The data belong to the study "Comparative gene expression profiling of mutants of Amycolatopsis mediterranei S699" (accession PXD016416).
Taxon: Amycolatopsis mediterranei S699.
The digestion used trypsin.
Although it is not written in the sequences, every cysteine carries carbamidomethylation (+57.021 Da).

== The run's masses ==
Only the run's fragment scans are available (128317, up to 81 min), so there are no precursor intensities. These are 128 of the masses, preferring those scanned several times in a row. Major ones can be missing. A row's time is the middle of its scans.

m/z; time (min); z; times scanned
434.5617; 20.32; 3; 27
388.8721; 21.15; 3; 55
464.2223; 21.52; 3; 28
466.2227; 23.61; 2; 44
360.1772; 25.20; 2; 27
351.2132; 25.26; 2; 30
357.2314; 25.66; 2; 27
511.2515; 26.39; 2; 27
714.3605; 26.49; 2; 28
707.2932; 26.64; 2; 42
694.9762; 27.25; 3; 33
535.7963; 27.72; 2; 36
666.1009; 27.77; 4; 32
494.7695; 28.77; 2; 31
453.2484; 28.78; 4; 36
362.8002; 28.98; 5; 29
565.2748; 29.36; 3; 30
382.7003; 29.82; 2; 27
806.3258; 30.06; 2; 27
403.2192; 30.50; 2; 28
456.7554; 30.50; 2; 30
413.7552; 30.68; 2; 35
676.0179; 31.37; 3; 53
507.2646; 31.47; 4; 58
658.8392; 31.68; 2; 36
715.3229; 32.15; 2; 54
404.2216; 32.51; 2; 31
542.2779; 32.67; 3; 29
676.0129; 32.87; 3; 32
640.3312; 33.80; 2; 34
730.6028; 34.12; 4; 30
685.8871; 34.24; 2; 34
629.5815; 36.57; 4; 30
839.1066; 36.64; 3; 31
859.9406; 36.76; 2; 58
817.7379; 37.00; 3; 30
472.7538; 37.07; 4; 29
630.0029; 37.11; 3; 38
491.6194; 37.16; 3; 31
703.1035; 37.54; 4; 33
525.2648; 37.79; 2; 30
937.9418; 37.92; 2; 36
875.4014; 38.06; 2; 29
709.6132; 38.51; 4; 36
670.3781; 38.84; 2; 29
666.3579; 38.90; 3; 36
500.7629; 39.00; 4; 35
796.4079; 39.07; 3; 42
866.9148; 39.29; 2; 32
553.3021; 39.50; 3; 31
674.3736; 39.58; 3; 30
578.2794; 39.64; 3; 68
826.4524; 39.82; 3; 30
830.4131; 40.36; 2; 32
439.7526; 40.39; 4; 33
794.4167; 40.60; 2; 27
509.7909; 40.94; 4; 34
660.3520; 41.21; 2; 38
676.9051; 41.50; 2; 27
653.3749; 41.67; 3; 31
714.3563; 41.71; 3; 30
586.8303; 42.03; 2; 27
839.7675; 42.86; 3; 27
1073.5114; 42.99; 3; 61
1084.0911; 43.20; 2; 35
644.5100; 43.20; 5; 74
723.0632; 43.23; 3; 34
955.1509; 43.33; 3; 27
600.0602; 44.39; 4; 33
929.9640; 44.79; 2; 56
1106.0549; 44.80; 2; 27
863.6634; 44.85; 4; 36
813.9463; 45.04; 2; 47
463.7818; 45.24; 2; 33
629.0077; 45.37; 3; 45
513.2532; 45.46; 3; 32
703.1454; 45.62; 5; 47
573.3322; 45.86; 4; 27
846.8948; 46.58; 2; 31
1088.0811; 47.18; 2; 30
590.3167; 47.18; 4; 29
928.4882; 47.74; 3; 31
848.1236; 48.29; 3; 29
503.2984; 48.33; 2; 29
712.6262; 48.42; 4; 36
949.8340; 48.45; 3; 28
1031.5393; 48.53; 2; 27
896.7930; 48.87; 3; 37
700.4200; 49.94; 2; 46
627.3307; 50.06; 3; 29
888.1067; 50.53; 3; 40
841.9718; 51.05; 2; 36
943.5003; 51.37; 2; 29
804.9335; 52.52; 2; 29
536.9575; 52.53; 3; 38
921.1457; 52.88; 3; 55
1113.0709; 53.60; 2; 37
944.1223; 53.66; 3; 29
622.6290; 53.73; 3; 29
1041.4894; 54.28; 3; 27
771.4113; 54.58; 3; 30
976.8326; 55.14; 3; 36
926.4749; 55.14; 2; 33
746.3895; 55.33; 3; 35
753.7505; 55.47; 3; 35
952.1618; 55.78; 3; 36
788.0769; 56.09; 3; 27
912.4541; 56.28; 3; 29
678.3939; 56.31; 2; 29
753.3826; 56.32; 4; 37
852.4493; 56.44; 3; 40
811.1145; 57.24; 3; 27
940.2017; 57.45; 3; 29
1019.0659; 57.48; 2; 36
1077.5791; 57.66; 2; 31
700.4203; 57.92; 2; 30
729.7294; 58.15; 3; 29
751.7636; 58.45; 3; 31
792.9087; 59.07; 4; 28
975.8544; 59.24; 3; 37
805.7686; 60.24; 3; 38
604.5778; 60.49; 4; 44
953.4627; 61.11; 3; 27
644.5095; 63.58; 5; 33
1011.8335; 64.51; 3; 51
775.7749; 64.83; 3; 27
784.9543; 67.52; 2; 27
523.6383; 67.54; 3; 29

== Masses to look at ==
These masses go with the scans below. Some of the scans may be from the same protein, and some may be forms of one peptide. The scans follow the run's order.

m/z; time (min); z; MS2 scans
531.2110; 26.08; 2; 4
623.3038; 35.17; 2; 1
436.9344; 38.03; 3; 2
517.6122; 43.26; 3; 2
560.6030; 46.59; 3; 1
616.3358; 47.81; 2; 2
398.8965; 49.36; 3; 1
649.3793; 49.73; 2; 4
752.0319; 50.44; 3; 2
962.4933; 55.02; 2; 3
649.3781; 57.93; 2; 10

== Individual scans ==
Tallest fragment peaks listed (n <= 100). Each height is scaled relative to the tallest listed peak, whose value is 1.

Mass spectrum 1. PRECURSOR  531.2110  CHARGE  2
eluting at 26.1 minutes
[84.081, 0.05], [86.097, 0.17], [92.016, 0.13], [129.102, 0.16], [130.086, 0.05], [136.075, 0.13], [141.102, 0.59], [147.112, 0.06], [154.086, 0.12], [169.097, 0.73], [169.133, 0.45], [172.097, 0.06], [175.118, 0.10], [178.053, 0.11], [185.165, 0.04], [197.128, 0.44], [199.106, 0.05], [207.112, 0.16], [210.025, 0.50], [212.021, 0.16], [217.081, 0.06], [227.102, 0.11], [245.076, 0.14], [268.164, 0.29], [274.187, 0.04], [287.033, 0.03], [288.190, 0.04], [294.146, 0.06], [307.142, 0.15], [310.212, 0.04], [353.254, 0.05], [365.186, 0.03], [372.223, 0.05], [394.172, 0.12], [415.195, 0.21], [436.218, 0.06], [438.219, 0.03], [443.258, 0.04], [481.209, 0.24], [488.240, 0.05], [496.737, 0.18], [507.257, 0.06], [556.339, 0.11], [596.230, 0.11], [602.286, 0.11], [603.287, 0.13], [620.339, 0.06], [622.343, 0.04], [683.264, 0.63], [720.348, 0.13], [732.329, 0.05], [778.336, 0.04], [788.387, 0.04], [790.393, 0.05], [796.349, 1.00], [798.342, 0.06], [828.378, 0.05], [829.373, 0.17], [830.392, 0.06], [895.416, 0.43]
Rank 1: no reliable match

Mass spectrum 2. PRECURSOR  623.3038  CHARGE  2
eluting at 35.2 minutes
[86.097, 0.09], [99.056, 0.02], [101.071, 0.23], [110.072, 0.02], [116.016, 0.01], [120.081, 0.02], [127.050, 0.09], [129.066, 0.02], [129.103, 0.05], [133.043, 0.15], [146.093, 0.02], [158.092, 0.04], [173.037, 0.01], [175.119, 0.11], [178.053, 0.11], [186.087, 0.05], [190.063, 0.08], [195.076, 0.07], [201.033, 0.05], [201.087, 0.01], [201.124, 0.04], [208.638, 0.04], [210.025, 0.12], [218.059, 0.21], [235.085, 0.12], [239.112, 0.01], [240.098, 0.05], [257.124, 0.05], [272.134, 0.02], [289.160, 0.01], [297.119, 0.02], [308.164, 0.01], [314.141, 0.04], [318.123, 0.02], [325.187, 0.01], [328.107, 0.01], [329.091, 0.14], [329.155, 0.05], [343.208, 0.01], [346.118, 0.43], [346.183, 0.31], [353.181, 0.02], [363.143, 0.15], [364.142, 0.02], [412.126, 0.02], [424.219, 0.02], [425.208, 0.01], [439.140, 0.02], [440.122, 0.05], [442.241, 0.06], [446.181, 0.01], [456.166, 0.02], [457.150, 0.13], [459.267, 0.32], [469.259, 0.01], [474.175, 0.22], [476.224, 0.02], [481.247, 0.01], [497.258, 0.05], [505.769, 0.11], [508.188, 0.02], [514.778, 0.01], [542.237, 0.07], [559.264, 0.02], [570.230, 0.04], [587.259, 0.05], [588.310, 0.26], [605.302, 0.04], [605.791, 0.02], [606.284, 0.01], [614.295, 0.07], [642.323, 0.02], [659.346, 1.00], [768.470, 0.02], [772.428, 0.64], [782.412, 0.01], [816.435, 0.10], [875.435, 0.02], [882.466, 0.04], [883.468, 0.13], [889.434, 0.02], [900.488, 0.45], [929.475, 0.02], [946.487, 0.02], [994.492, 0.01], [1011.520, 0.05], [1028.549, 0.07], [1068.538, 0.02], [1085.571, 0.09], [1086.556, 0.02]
Rank 1: CGQQIAEIGNR (confidence 99%)
From: Metalloendopeptidase-like membrane protein (RAM_04085, A0A9R0U676)
Identified fragments:
- 175.12: y1
- 289.16: y2
- 346.18: y3
- 459.27: y4
- 588.31: y5
- 659.35: y6
- 772.43: y7
- 900.49: y8
- 1028.55: y9
- 514.78: y9++
- 1085.57: y10
- 218.06: b2
- 346.12: b3
- 474.18: b4
- 587.26: b5
- 158.09: y1-NH3
- 272.13: y2-NH3
- 329.16: y3-NH3
- 442.24: y4-NH3
- 642.32: y6-NH3
- 883.47: y8-NH3
- 1011.52: y9-NH3
- 505.77: y9-H2O++
- 1068.54: y10-NH3
- 328.11: b3-H2O
- 329.09: b3-NH3
- 456.17: b4-H2O
- 457.15: b4-NH3
- 570.23: b5-NH3
- 133.04: a1
- 190.06: a2
- 318.12: a3
- 446.18: a4
- 559.26: a5
- 614.30: parent-H2O++
- 186.09: int(GQ)
- 201.09: int(AE)
- 257.12: int(QQ)
- 86.10: imm L/I
- 101.07: imm Q

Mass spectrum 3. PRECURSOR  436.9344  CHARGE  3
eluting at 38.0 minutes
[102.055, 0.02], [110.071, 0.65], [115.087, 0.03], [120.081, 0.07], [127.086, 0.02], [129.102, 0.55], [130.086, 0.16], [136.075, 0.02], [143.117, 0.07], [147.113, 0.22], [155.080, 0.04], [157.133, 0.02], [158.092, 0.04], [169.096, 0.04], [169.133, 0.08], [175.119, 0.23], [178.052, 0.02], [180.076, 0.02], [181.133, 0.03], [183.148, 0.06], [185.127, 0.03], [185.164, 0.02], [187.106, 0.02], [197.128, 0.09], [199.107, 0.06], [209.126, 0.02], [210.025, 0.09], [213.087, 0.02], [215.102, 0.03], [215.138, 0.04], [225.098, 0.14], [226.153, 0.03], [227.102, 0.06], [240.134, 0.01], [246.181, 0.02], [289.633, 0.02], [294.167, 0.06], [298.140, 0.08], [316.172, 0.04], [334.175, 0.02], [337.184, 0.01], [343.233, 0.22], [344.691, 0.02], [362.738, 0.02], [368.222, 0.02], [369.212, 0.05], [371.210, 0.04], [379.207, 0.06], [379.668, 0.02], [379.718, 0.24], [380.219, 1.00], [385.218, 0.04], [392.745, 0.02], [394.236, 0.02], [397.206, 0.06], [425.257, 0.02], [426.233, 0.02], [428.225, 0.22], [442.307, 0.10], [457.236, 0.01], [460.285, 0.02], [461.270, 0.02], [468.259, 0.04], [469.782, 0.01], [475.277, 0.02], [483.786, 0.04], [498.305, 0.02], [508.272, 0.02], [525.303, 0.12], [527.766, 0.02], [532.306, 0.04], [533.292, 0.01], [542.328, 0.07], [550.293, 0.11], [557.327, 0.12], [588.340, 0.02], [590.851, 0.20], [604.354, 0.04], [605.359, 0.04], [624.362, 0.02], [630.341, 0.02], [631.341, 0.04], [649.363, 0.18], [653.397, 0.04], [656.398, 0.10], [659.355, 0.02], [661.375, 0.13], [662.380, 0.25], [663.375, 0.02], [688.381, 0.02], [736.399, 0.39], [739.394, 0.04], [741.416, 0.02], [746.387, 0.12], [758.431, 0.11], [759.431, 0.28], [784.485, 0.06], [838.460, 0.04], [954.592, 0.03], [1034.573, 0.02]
Rank 1: KPEAVKVDVPVK (confidence 99%)
From: Hypoxanthine phosphoribosyltransferase (RAM_44910, A0A9R0P715)
Identified fragments:
- 147.11: y1
- 246.18: y2
- 343.23: y3
- 442.31: y4
- 557.33: y5
- 656.40: y6
- 784.49: y7
- 392.75: y7++
- 954.59: y9
- 542.33: y10++
- 590.85: y11++
- 394.24: y11+++
- 226.15: b2
- 426.23: b4
- 525.30: b5
- 653.40: b6
- 483.79: b9++
- 532.31: b10++
- 129.10: y1-H2O
- 130.09: y1-NH3
- 209.13: b2-NH3
- 337.18: b3-H2O
- 169.10: b3-H2O++
- 508.27: b5-NH3
- 368.22: b7-NH3++
- 475.28: b9-NH3++
- 298.14: int(PEA)
- 397.21: int(PEAV)
- 102.06: imm E

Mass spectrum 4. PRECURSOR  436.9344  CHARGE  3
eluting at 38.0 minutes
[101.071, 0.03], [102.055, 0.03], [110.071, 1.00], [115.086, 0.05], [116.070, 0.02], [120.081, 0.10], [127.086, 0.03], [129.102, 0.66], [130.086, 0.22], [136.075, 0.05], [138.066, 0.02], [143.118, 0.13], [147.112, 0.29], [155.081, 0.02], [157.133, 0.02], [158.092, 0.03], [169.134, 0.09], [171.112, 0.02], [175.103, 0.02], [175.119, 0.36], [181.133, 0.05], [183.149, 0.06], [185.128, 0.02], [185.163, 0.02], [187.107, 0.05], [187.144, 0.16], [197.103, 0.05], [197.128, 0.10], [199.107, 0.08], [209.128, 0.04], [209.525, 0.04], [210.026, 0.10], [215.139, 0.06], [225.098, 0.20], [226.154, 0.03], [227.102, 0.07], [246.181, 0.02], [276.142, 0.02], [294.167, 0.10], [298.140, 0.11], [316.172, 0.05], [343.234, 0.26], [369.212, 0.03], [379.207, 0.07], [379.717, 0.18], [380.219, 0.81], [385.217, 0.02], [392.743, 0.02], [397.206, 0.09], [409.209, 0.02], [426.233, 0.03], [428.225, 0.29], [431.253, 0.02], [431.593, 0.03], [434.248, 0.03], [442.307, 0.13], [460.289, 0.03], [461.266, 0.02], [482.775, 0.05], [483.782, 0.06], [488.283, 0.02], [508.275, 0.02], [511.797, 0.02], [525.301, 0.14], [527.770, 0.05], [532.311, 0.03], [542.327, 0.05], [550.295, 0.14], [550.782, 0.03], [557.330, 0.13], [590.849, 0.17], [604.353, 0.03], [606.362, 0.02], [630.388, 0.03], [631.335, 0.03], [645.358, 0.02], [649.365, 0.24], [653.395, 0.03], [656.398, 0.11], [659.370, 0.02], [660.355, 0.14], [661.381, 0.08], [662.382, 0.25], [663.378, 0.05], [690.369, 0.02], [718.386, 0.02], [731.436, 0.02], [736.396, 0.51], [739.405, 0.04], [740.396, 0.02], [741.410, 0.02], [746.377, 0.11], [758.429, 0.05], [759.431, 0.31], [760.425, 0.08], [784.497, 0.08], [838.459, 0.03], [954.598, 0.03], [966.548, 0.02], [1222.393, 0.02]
Same precursor as scan 3 and at about the same time. Recurring here: that scan's y4, y5, y6, y7, y7++, y9, y10++ and y11++.
Rank 1: KPEAVKVDVPVK (confidence 99%)
From: Hypoxanthine phosphoribosyltransferase (RAM_44910, A0A9R0P715)
Identified fragments:
- 147.11: y1
- 246.18: y2
- 343.23: y3
- 442.31: y4
- 557.33: y5
- 656.40: y6
- 784.50: y7
- 392.74: y7++
- 954.60: y9
- 542.33: y10++
- 590.85: y11++
- 226.15: b2
- 426.23: b4
- 525.30: b5
- 653.40: b6
- 434.25: b8++
- 966.55: b9
- 483.78: b9++
- 532.31: b10++
- 129.10: y1-H2O
- 130.09: y1-NH3
- 209.13: b2-NH3
- 409.21: b4-NH3
- 508.28: b5-NH3
- 431.25: parent-NH3+++
- 102.06: imm E

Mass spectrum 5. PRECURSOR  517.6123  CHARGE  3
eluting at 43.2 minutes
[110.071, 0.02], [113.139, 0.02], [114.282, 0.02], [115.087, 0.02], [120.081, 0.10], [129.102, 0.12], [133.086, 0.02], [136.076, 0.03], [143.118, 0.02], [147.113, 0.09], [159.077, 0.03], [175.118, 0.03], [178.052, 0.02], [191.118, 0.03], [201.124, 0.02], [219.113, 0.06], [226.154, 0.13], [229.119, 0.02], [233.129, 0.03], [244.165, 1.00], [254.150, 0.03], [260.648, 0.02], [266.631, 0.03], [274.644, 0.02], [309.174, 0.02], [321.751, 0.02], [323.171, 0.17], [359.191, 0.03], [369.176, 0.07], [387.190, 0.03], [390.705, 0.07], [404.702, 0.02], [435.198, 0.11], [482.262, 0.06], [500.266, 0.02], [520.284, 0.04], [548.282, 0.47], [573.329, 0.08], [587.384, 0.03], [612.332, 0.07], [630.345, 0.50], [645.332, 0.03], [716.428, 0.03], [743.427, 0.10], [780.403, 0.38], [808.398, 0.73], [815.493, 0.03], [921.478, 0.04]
Rank 1: YRDLPYIGTLDPK (confidence 99%)
From: Hypoxanthine phosphoribosyltransferase (RAM_44910, A0A9R0P715)
Identified fragments:
- 147.11: y1
- 244.17: y2
- 359.19: y3
- 573.33: y5
- 630.35: y6
- 743.43: y7
- 435.20: b3
- 548.28: b4
- 274.64: b4++
- 645.33: b5
- 323.17: b5++
- 808.40: b6
- 404.70: b6++
- 921.48: b7
- 129.10: y1-H2O
- 226.15: y2-H2O
- 612.33: y6-H2O
- 520.28: a4
- 780.40: a6
- 159.08: int(GT)
- 201.12: int(DL-CO)
- 229.12: int(DL)
- 387.19: int(GTLD)
- 136.08: imm Y

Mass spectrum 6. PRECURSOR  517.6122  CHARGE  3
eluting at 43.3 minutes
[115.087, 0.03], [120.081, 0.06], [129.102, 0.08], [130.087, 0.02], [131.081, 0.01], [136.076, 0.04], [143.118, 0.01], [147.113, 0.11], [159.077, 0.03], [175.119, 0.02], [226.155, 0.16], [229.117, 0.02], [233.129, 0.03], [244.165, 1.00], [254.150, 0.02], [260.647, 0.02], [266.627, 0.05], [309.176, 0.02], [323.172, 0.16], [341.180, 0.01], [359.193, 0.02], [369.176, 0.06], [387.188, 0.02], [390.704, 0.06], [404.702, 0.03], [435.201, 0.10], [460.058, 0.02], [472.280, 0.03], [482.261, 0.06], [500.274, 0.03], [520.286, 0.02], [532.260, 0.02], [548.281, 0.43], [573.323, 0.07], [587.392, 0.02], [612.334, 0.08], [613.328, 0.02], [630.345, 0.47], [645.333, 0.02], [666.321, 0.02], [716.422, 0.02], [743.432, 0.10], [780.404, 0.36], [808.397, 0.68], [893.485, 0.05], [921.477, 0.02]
Same precursor as scan 5 and at about the same time. Recurring here: scan 5's b6++, b7, y1, y2, y3, y5, y6 and y7.
Rank 1: YRDLPYIGTLDPK (confidence 99%)
From: Hypoxanthine phosphoribosyltransferase (RAM_44910, A0A9R0P715)
Identified fragments:
- 147.11: y1
- 244.17: y2
- 359.19: y3
- 472.28: y4
- 573.32: y5
- 630.35: y6
- 743.43: y7
- 435.20: b3
- 548.28: b4
- 645.33: b5
- 323.17: b5++
- 808.40: b6
- 404.70: b6++
- 921.48: b7
- 129.10: y1-H2O
- 130.09: y1-NH3
- 226.16: y2-H2O
- 341.18: y3-H2O
- 612.33: y6-H2O
- 613.33: y6-NH3
- 520.29: a4
- 780.40: a6
- 893.49: a7
- 131.08: int(GT-CO)
- 159.08: int(GT)
- 229.12: int(DL)
- 387.19: int(GTLD)
- 136.08: imm Y

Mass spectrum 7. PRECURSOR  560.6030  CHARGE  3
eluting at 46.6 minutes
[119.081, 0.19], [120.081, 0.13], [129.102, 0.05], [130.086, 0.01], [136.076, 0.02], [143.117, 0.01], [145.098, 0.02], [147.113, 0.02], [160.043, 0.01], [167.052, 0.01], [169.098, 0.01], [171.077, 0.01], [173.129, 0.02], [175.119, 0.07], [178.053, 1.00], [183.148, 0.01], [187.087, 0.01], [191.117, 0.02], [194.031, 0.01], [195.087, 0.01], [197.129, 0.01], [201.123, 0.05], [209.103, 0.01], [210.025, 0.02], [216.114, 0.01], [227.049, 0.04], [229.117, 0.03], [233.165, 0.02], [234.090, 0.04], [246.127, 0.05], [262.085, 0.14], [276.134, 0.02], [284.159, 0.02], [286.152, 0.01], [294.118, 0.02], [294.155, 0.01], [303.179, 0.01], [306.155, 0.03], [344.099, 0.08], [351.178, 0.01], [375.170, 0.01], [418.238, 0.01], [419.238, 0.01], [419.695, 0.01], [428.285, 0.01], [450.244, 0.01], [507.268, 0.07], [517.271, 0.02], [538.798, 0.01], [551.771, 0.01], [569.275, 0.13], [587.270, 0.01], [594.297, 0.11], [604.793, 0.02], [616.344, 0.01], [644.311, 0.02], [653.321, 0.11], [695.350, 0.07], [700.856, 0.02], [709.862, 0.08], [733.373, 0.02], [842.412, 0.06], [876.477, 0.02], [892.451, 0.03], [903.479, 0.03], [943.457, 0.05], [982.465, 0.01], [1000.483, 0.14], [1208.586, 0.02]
Rank 1: TCLPAHGTFTSGFGAR (confidence 99%)
From: Metalloendopeptidase-like membrane protein (RAM_04085, A0A9R0U676)
Identified fragments:
- 175.12: y1
- 303.18: y3
- 450.24: y4
- 507.27: y5
- 594.30: y6
- 695.35: y7
- 842.41: y8
- 943.46: y9
- 1000.48: y10
- 569.28: y11++
- 1208.59: y12
- 604.79: y12++
- 653.32: y13++
- 709.86: y14++
- 262.09: b2
- 375.17: b3
- 419.70: b8++
- 587.27: b11++
- 286.15: y3-NH3
- 982.47: y10-H2O
- 644.31: y13-H2O++
- 700.86: y14-H2O++
- 234.09: a2
- 276.13: int(FGA)
- 306.16: int(PAH)
- 419.24: int(LPAH)
- 120.08: imm F

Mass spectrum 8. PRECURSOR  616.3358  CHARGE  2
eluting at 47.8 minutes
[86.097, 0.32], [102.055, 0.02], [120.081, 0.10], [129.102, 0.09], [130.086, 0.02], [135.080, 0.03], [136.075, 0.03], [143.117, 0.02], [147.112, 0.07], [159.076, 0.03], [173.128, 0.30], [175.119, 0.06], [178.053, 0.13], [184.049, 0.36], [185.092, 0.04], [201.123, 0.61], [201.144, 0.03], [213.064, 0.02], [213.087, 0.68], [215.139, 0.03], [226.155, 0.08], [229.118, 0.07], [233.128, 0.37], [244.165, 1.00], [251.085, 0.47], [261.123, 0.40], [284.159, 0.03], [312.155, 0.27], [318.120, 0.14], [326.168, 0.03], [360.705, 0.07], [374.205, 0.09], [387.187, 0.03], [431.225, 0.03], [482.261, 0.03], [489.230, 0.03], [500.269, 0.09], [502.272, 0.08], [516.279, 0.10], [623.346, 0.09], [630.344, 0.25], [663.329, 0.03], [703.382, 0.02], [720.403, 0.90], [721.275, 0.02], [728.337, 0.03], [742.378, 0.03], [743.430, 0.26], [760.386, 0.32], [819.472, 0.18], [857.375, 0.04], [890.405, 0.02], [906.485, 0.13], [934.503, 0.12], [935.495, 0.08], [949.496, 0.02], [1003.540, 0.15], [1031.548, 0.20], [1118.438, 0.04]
Against scan 6, this peptide measures about 319.16 Da lighter. Recurring here: scan 6's y1, y2, y6 and y7. Moved by the same mass: that scan's b4 to 229.12 (b2 here), b5 to 326.17 (b3 here), b6 to 489.23 (b4 here).
Rank 1: DLPYIGTLDPK (confidence 90%)
From: Hypoxanthine phosphoribosyltransferase (RAM_44910, A0A9R0P715)
Identified fragments:
- 147.11: y1
- 244.17: y2
- 630.34: y6
- 743.43: y7
- 906.49: y8
- 1003.54: y9
- 502.27: y9++
- 229.12: b2
- 326.17: b3
- 489.23: b4
- 760.39: b7
- 129.10: y1-H2O
- 130.09: y1-NH3
- 226.16: y2-H2O
- 742.38: b7-H2O
- 201.12: a2
- 374.21: int(LPY)
- 387.19: int(GTLD)
- 431.23: int(PYIG)
- 86.10: imm L/I
- 136.08: imm Y

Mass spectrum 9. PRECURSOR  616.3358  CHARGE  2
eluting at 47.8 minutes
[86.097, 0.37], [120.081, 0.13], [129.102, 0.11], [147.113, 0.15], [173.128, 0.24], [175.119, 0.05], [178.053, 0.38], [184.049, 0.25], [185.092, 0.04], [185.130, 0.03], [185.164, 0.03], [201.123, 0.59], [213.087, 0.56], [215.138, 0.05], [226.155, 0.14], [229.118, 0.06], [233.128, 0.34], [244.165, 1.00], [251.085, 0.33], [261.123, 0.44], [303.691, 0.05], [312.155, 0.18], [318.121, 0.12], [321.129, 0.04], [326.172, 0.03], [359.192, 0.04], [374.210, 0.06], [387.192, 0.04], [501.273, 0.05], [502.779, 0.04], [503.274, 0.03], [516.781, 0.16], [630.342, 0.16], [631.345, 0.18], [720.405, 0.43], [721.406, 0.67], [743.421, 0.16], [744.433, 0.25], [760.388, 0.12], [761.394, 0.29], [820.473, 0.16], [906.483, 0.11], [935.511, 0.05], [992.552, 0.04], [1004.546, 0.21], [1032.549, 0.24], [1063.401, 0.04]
Same precursor as scan 8 and at about the same time. Recurring here: scan 8's b2, b3, b7, y1, y2, y6, y7 and y8.
Rank 1: DLPYIGTLDPK (confidence 90%)
From: Hypoxanthine phosphoribosyltransferase (RAM_44910, A0A9R0P715)
Identified fragments:
- 147.11: y1
- 244.17: y2
- 359.19: y3
- 630.34: y6
- 743.42: y7
- 906.48: y8
- 229.12: b2
- 326.17: b3
- 760.39: b7
- 129.10: y1-H2O
- 226.16: y2-H2O
- 201.12: a2
- 374.21: int(LPY)
- 86.10: imm L/I

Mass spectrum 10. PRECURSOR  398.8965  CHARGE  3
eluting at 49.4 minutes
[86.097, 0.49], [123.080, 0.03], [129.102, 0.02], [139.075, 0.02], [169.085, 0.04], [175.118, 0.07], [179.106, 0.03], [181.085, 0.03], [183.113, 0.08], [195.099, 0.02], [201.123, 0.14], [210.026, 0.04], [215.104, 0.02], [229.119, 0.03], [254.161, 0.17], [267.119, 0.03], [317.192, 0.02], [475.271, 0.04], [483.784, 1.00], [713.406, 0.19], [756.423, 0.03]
Rank 1: IDPRPWLAAR (confidence 99%)
From: Metalloendopeptidase-like membrane protein (RAM_04085, A0A9R0U676)
Identified fragments:
- 175.12: y1
- 317.19: y3
- 713.41: y6
- 483.78: y8++
- 229.12: b2
- 201.12: a2
- 254.16: int(PR)
- 86.10: imm L/I

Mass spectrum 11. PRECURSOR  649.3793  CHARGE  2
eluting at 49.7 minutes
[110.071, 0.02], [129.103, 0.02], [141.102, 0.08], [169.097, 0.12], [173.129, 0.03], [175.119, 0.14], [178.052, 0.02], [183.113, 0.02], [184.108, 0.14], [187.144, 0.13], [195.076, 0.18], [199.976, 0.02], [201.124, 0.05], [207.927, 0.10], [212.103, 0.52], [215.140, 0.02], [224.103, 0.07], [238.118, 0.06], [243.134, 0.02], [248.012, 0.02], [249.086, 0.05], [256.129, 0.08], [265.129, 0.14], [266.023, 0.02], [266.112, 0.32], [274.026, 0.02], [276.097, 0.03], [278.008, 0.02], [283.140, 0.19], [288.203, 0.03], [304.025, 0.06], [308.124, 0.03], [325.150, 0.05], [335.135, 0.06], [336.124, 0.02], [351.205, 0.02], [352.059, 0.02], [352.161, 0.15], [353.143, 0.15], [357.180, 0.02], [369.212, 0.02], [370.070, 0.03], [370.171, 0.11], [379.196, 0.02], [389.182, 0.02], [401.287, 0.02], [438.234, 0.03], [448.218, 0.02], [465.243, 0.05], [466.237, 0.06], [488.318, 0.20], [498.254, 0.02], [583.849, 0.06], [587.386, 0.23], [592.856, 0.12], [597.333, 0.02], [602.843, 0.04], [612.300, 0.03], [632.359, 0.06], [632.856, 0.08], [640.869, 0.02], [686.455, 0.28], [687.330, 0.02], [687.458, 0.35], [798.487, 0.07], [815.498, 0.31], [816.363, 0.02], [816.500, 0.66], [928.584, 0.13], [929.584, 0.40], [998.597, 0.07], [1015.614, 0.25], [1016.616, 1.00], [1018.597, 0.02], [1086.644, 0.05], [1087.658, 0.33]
Rank 1: NPASLEVVSLLR (confidence 99%)
From: Hypoxanthine phosphoribosyltransferase (RAM_44910, A0A9R0P715)
Identified fragments:
- 175.12: y1
- 288.20: y2
- 401.29: y3
- 488.32: y4
- 587.39: y5
- 686.46: y6
- 815.50: y7
- 928.58: y8
- 1015.61: y9
- 1086.64: y10
- 212.10: b2
- 283.14: b3
- 370.17: b4
- 612.30: b6
- 195.08: b2-NH3
- 265.13: b3-H2O
- 266.11: b3-NH3
- 352.16: b4-H2O
- 353.14: b4-NH3
- 465.24: b5-H2O
- 184.11: a2
- 640.87: parent-NH3++
- 141.10: int(PA-CO)
- 169.10: int(PA)
- 173.13: int(SL-CO)
- 183.11: int(SL-H2O)
- 201.12: int(SL)
- 215.14: int(LE-CO)
- 238.12: int(PAS-H2O)
- 243.13: int(LE)
- 256.13: int(PAS)
- 369.21: int(PASL)
- 498.25: int(PASLE)

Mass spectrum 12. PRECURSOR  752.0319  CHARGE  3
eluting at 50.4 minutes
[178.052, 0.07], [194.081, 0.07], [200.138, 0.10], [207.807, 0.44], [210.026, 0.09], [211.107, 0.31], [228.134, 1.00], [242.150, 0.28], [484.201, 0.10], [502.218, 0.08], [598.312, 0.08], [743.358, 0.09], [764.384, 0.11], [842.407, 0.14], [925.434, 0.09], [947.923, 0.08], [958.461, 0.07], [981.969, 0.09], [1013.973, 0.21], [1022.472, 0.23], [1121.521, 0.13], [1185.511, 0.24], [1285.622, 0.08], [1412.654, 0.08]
Rank 1: VQLDDGTIQVYGHM(ox)NSFSVK (confidence 60%); none of these (confidence 40%)
From: Metalloendopeptidase-like membrane protein (RAM_04085, A0A9R0U676), if the peptide is right
Identified fragments:
- 1022.47: y9
- 1412.65: y12
- 842.41: y15++
- 1013.97: y18++
- 228.13: b2
- 211.11: b2-NH3
- 200.14: a2
- 242.15: int(QL)

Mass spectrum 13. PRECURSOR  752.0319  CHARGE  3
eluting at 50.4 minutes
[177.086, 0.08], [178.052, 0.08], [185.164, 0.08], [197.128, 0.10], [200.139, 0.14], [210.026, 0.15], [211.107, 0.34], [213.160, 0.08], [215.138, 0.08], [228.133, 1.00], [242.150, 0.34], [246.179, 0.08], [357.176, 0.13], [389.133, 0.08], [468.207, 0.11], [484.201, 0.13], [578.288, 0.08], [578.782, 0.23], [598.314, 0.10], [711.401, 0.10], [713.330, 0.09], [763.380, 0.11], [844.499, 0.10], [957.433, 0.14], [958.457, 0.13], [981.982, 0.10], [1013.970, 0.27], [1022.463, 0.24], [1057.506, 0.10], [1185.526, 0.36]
Rank 1: VQLDDGTIQVYGHM(ox)NSFSVK (confidence 90%)
From: Metalloendopeptidase-like membrane protein (RAM_04085, A0A9R0U676)
Identified fragments:
- 246.18: y2
- 1022.46: y9
- 1185.53: y10
- 763.38: y13++
- 957.43: y17++
- 1013.97: y18++
- 228.13: b2
- 211.11: b2-NH3
- 200.14: a2
- 197.13: int(TI-H2O)
- 215.14: int(TI)
- 242.15: int(QL)
- 357.18: int(QLD)

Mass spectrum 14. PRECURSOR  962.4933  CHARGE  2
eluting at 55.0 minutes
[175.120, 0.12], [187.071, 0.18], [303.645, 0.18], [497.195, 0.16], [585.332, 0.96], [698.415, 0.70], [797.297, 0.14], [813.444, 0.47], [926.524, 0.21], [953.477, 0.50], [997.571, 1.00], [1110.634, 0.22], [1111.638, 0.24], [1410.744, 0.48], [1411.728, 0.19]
Rank 1: QAGEQGGGEIALDLPALER (confidence 90%)
From: XRE family transcriptional regulator (RAM_39505, A0A9R0P4T2)
Identified fragments:
- 175.12: y1
- 585.33: y5
- 698.42: y6
- 813.44: y7
- 926.52: y8
- 997.57: y9
- 1110.63: y10
- 1410.74: y14
- 497.20: b5-NH3
- 797.30: b9-NH3
- 953.48: parent-H2O++
- 187.07: int(GE)
- 1111.64: y10 iso1

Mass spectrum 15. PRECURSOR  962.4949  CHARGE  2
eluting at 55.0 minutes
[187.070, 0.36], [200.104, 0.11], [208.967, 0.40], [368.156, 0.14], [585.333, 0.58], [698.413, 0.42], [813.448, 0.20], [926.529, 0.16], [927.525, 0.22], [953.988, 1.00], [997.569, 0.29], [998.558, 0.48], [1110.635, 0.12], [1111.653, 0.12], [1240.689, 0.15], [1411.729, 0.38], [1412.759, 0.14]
The same precursor as scan 14 and at about the same time. Recurring here: that scan's y5, y6, y7, y8, y9 and y10.
Rank 1: QAGEQGGGEIALDLPALER (confidence 90%)
From: XRE family transcriptional regulator (RAM_39505, A0A9R0P4T2)
Identified fragments:
- 585.33: y5
- 698.41: y6
- 813.45: y7
- 926.53: y8
- 997.57: y9
- 1110.64: y10
- 200.10: b2
- 368.16: b4-H2O
- 953.99: parent-NH3++
- 187.07: int(GE)

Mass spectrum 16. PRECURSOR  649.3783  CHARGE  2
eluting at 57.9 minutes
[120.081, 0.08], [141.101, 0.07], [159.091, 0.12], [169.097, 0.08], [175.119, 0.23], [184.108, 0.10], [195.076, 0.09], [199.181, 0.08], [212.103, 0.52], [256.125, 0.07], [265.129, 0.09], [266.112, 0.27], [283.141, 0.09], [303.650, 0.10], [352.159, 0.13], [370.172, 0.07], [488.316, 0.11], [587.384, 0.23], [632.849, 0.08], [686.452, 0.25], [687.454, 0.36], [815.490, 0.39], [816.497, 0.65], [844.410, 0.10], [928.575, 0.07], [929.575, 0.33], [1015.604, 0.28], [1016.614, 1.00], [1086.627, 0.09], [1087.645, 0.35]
Same precursor as scan 11, but 8 min later. Recurring here: scan 11's y1, y4, y5, y6, y7, y8, y9 and y10.
Rank 1: NPASLEVVSLLR (confidence 99%)
From: Hypoxanthine phosphoribosyltransferase (RAM_44910, A0A9R0P715)
Identified fragments:
- 175.12: y1
- 488.32: y4
- 587.38: y5
- 686.45: y6
- 815.49: y7
- 928.58: y8
- 1015.60: y9
- 1086.63: y10
- 212.10: b2
- 283.14: b3
- 370.17: b4
- 195.08: b2-NH3
- 265.13: b3-H2O
- 266.11: b3-NH3
- 352.16: b4-H2O
- 184.11: a2
- 141.10: int(PA-CO)
- 169.10: int(PA)
- 256.13: int(PAS)

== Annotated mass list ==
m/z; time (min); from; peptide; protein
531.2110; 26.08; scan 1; not assigned; -
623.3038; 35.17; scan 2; CGQQIAEIGNR; Metalloendopeptidase-like membrane protein (A0A9R0U676)
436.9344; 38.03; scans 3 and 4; KPEAVKVDVPVK; Hypoxanthine phosphoribosyltransferase (A0A9R0P715)
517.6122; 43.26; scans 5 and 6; YRDLPYIGTLDPK; Hypoxanthine phosphoribosyltransferase (A0A9R0P715)
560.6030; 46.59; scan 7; TCLPAHGTFTSGFGAR; Metalloendopeptidase-like membrane protein (A0A9R0U676)
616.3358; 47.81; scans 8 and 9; DLPYIGTLDPK; Hypoxanthine phosphoribosyltransferase (A0A9R0P715)
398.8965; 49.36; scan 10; IDPRPWLAAR; Metalloendopeptidase-like membrane protein (A0A9R0U676)
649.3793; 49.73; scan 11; NPASLEVVSLLR; Hypoxanthine phosphoribosyltransferase (A0A9R0P715)
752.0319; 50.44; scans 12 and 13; VQLDDGTIQVYGHM(ox)NSFSVK; Metalloendopeptidase-like membrane protein (A0A9R0U676)
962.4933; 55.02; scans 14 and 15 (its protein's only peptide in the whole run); QAGEQGGGEIALDLPALER; XRE family transcriptional regulator (A0A9R0P4T2) (rests on one peptide)
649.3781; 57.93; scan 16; NPASLEVVSLLR; Hypoxanthine phosphoribosyltransferase (A0A9R0P715)

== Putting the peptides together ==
- Scans 2, 7, 10 and 13: 4 peptides of Metalloendopeptidase-like membrane protein (RAM_04085, A0A9R0U676). These scans cover residues 130-145, 186-205, 212-222 and 242-251 of its 255 residues. Scan 12 may belong here too.
- Scans 3, 4, 5, 6, 8, 9, 11 and 16: 4 peptides of Hypoxanthine phosphoribosyltransferase (RAM_44910, A0A9R0P715). These scans cover residues 122-145 and 167-179 of its 183 residues.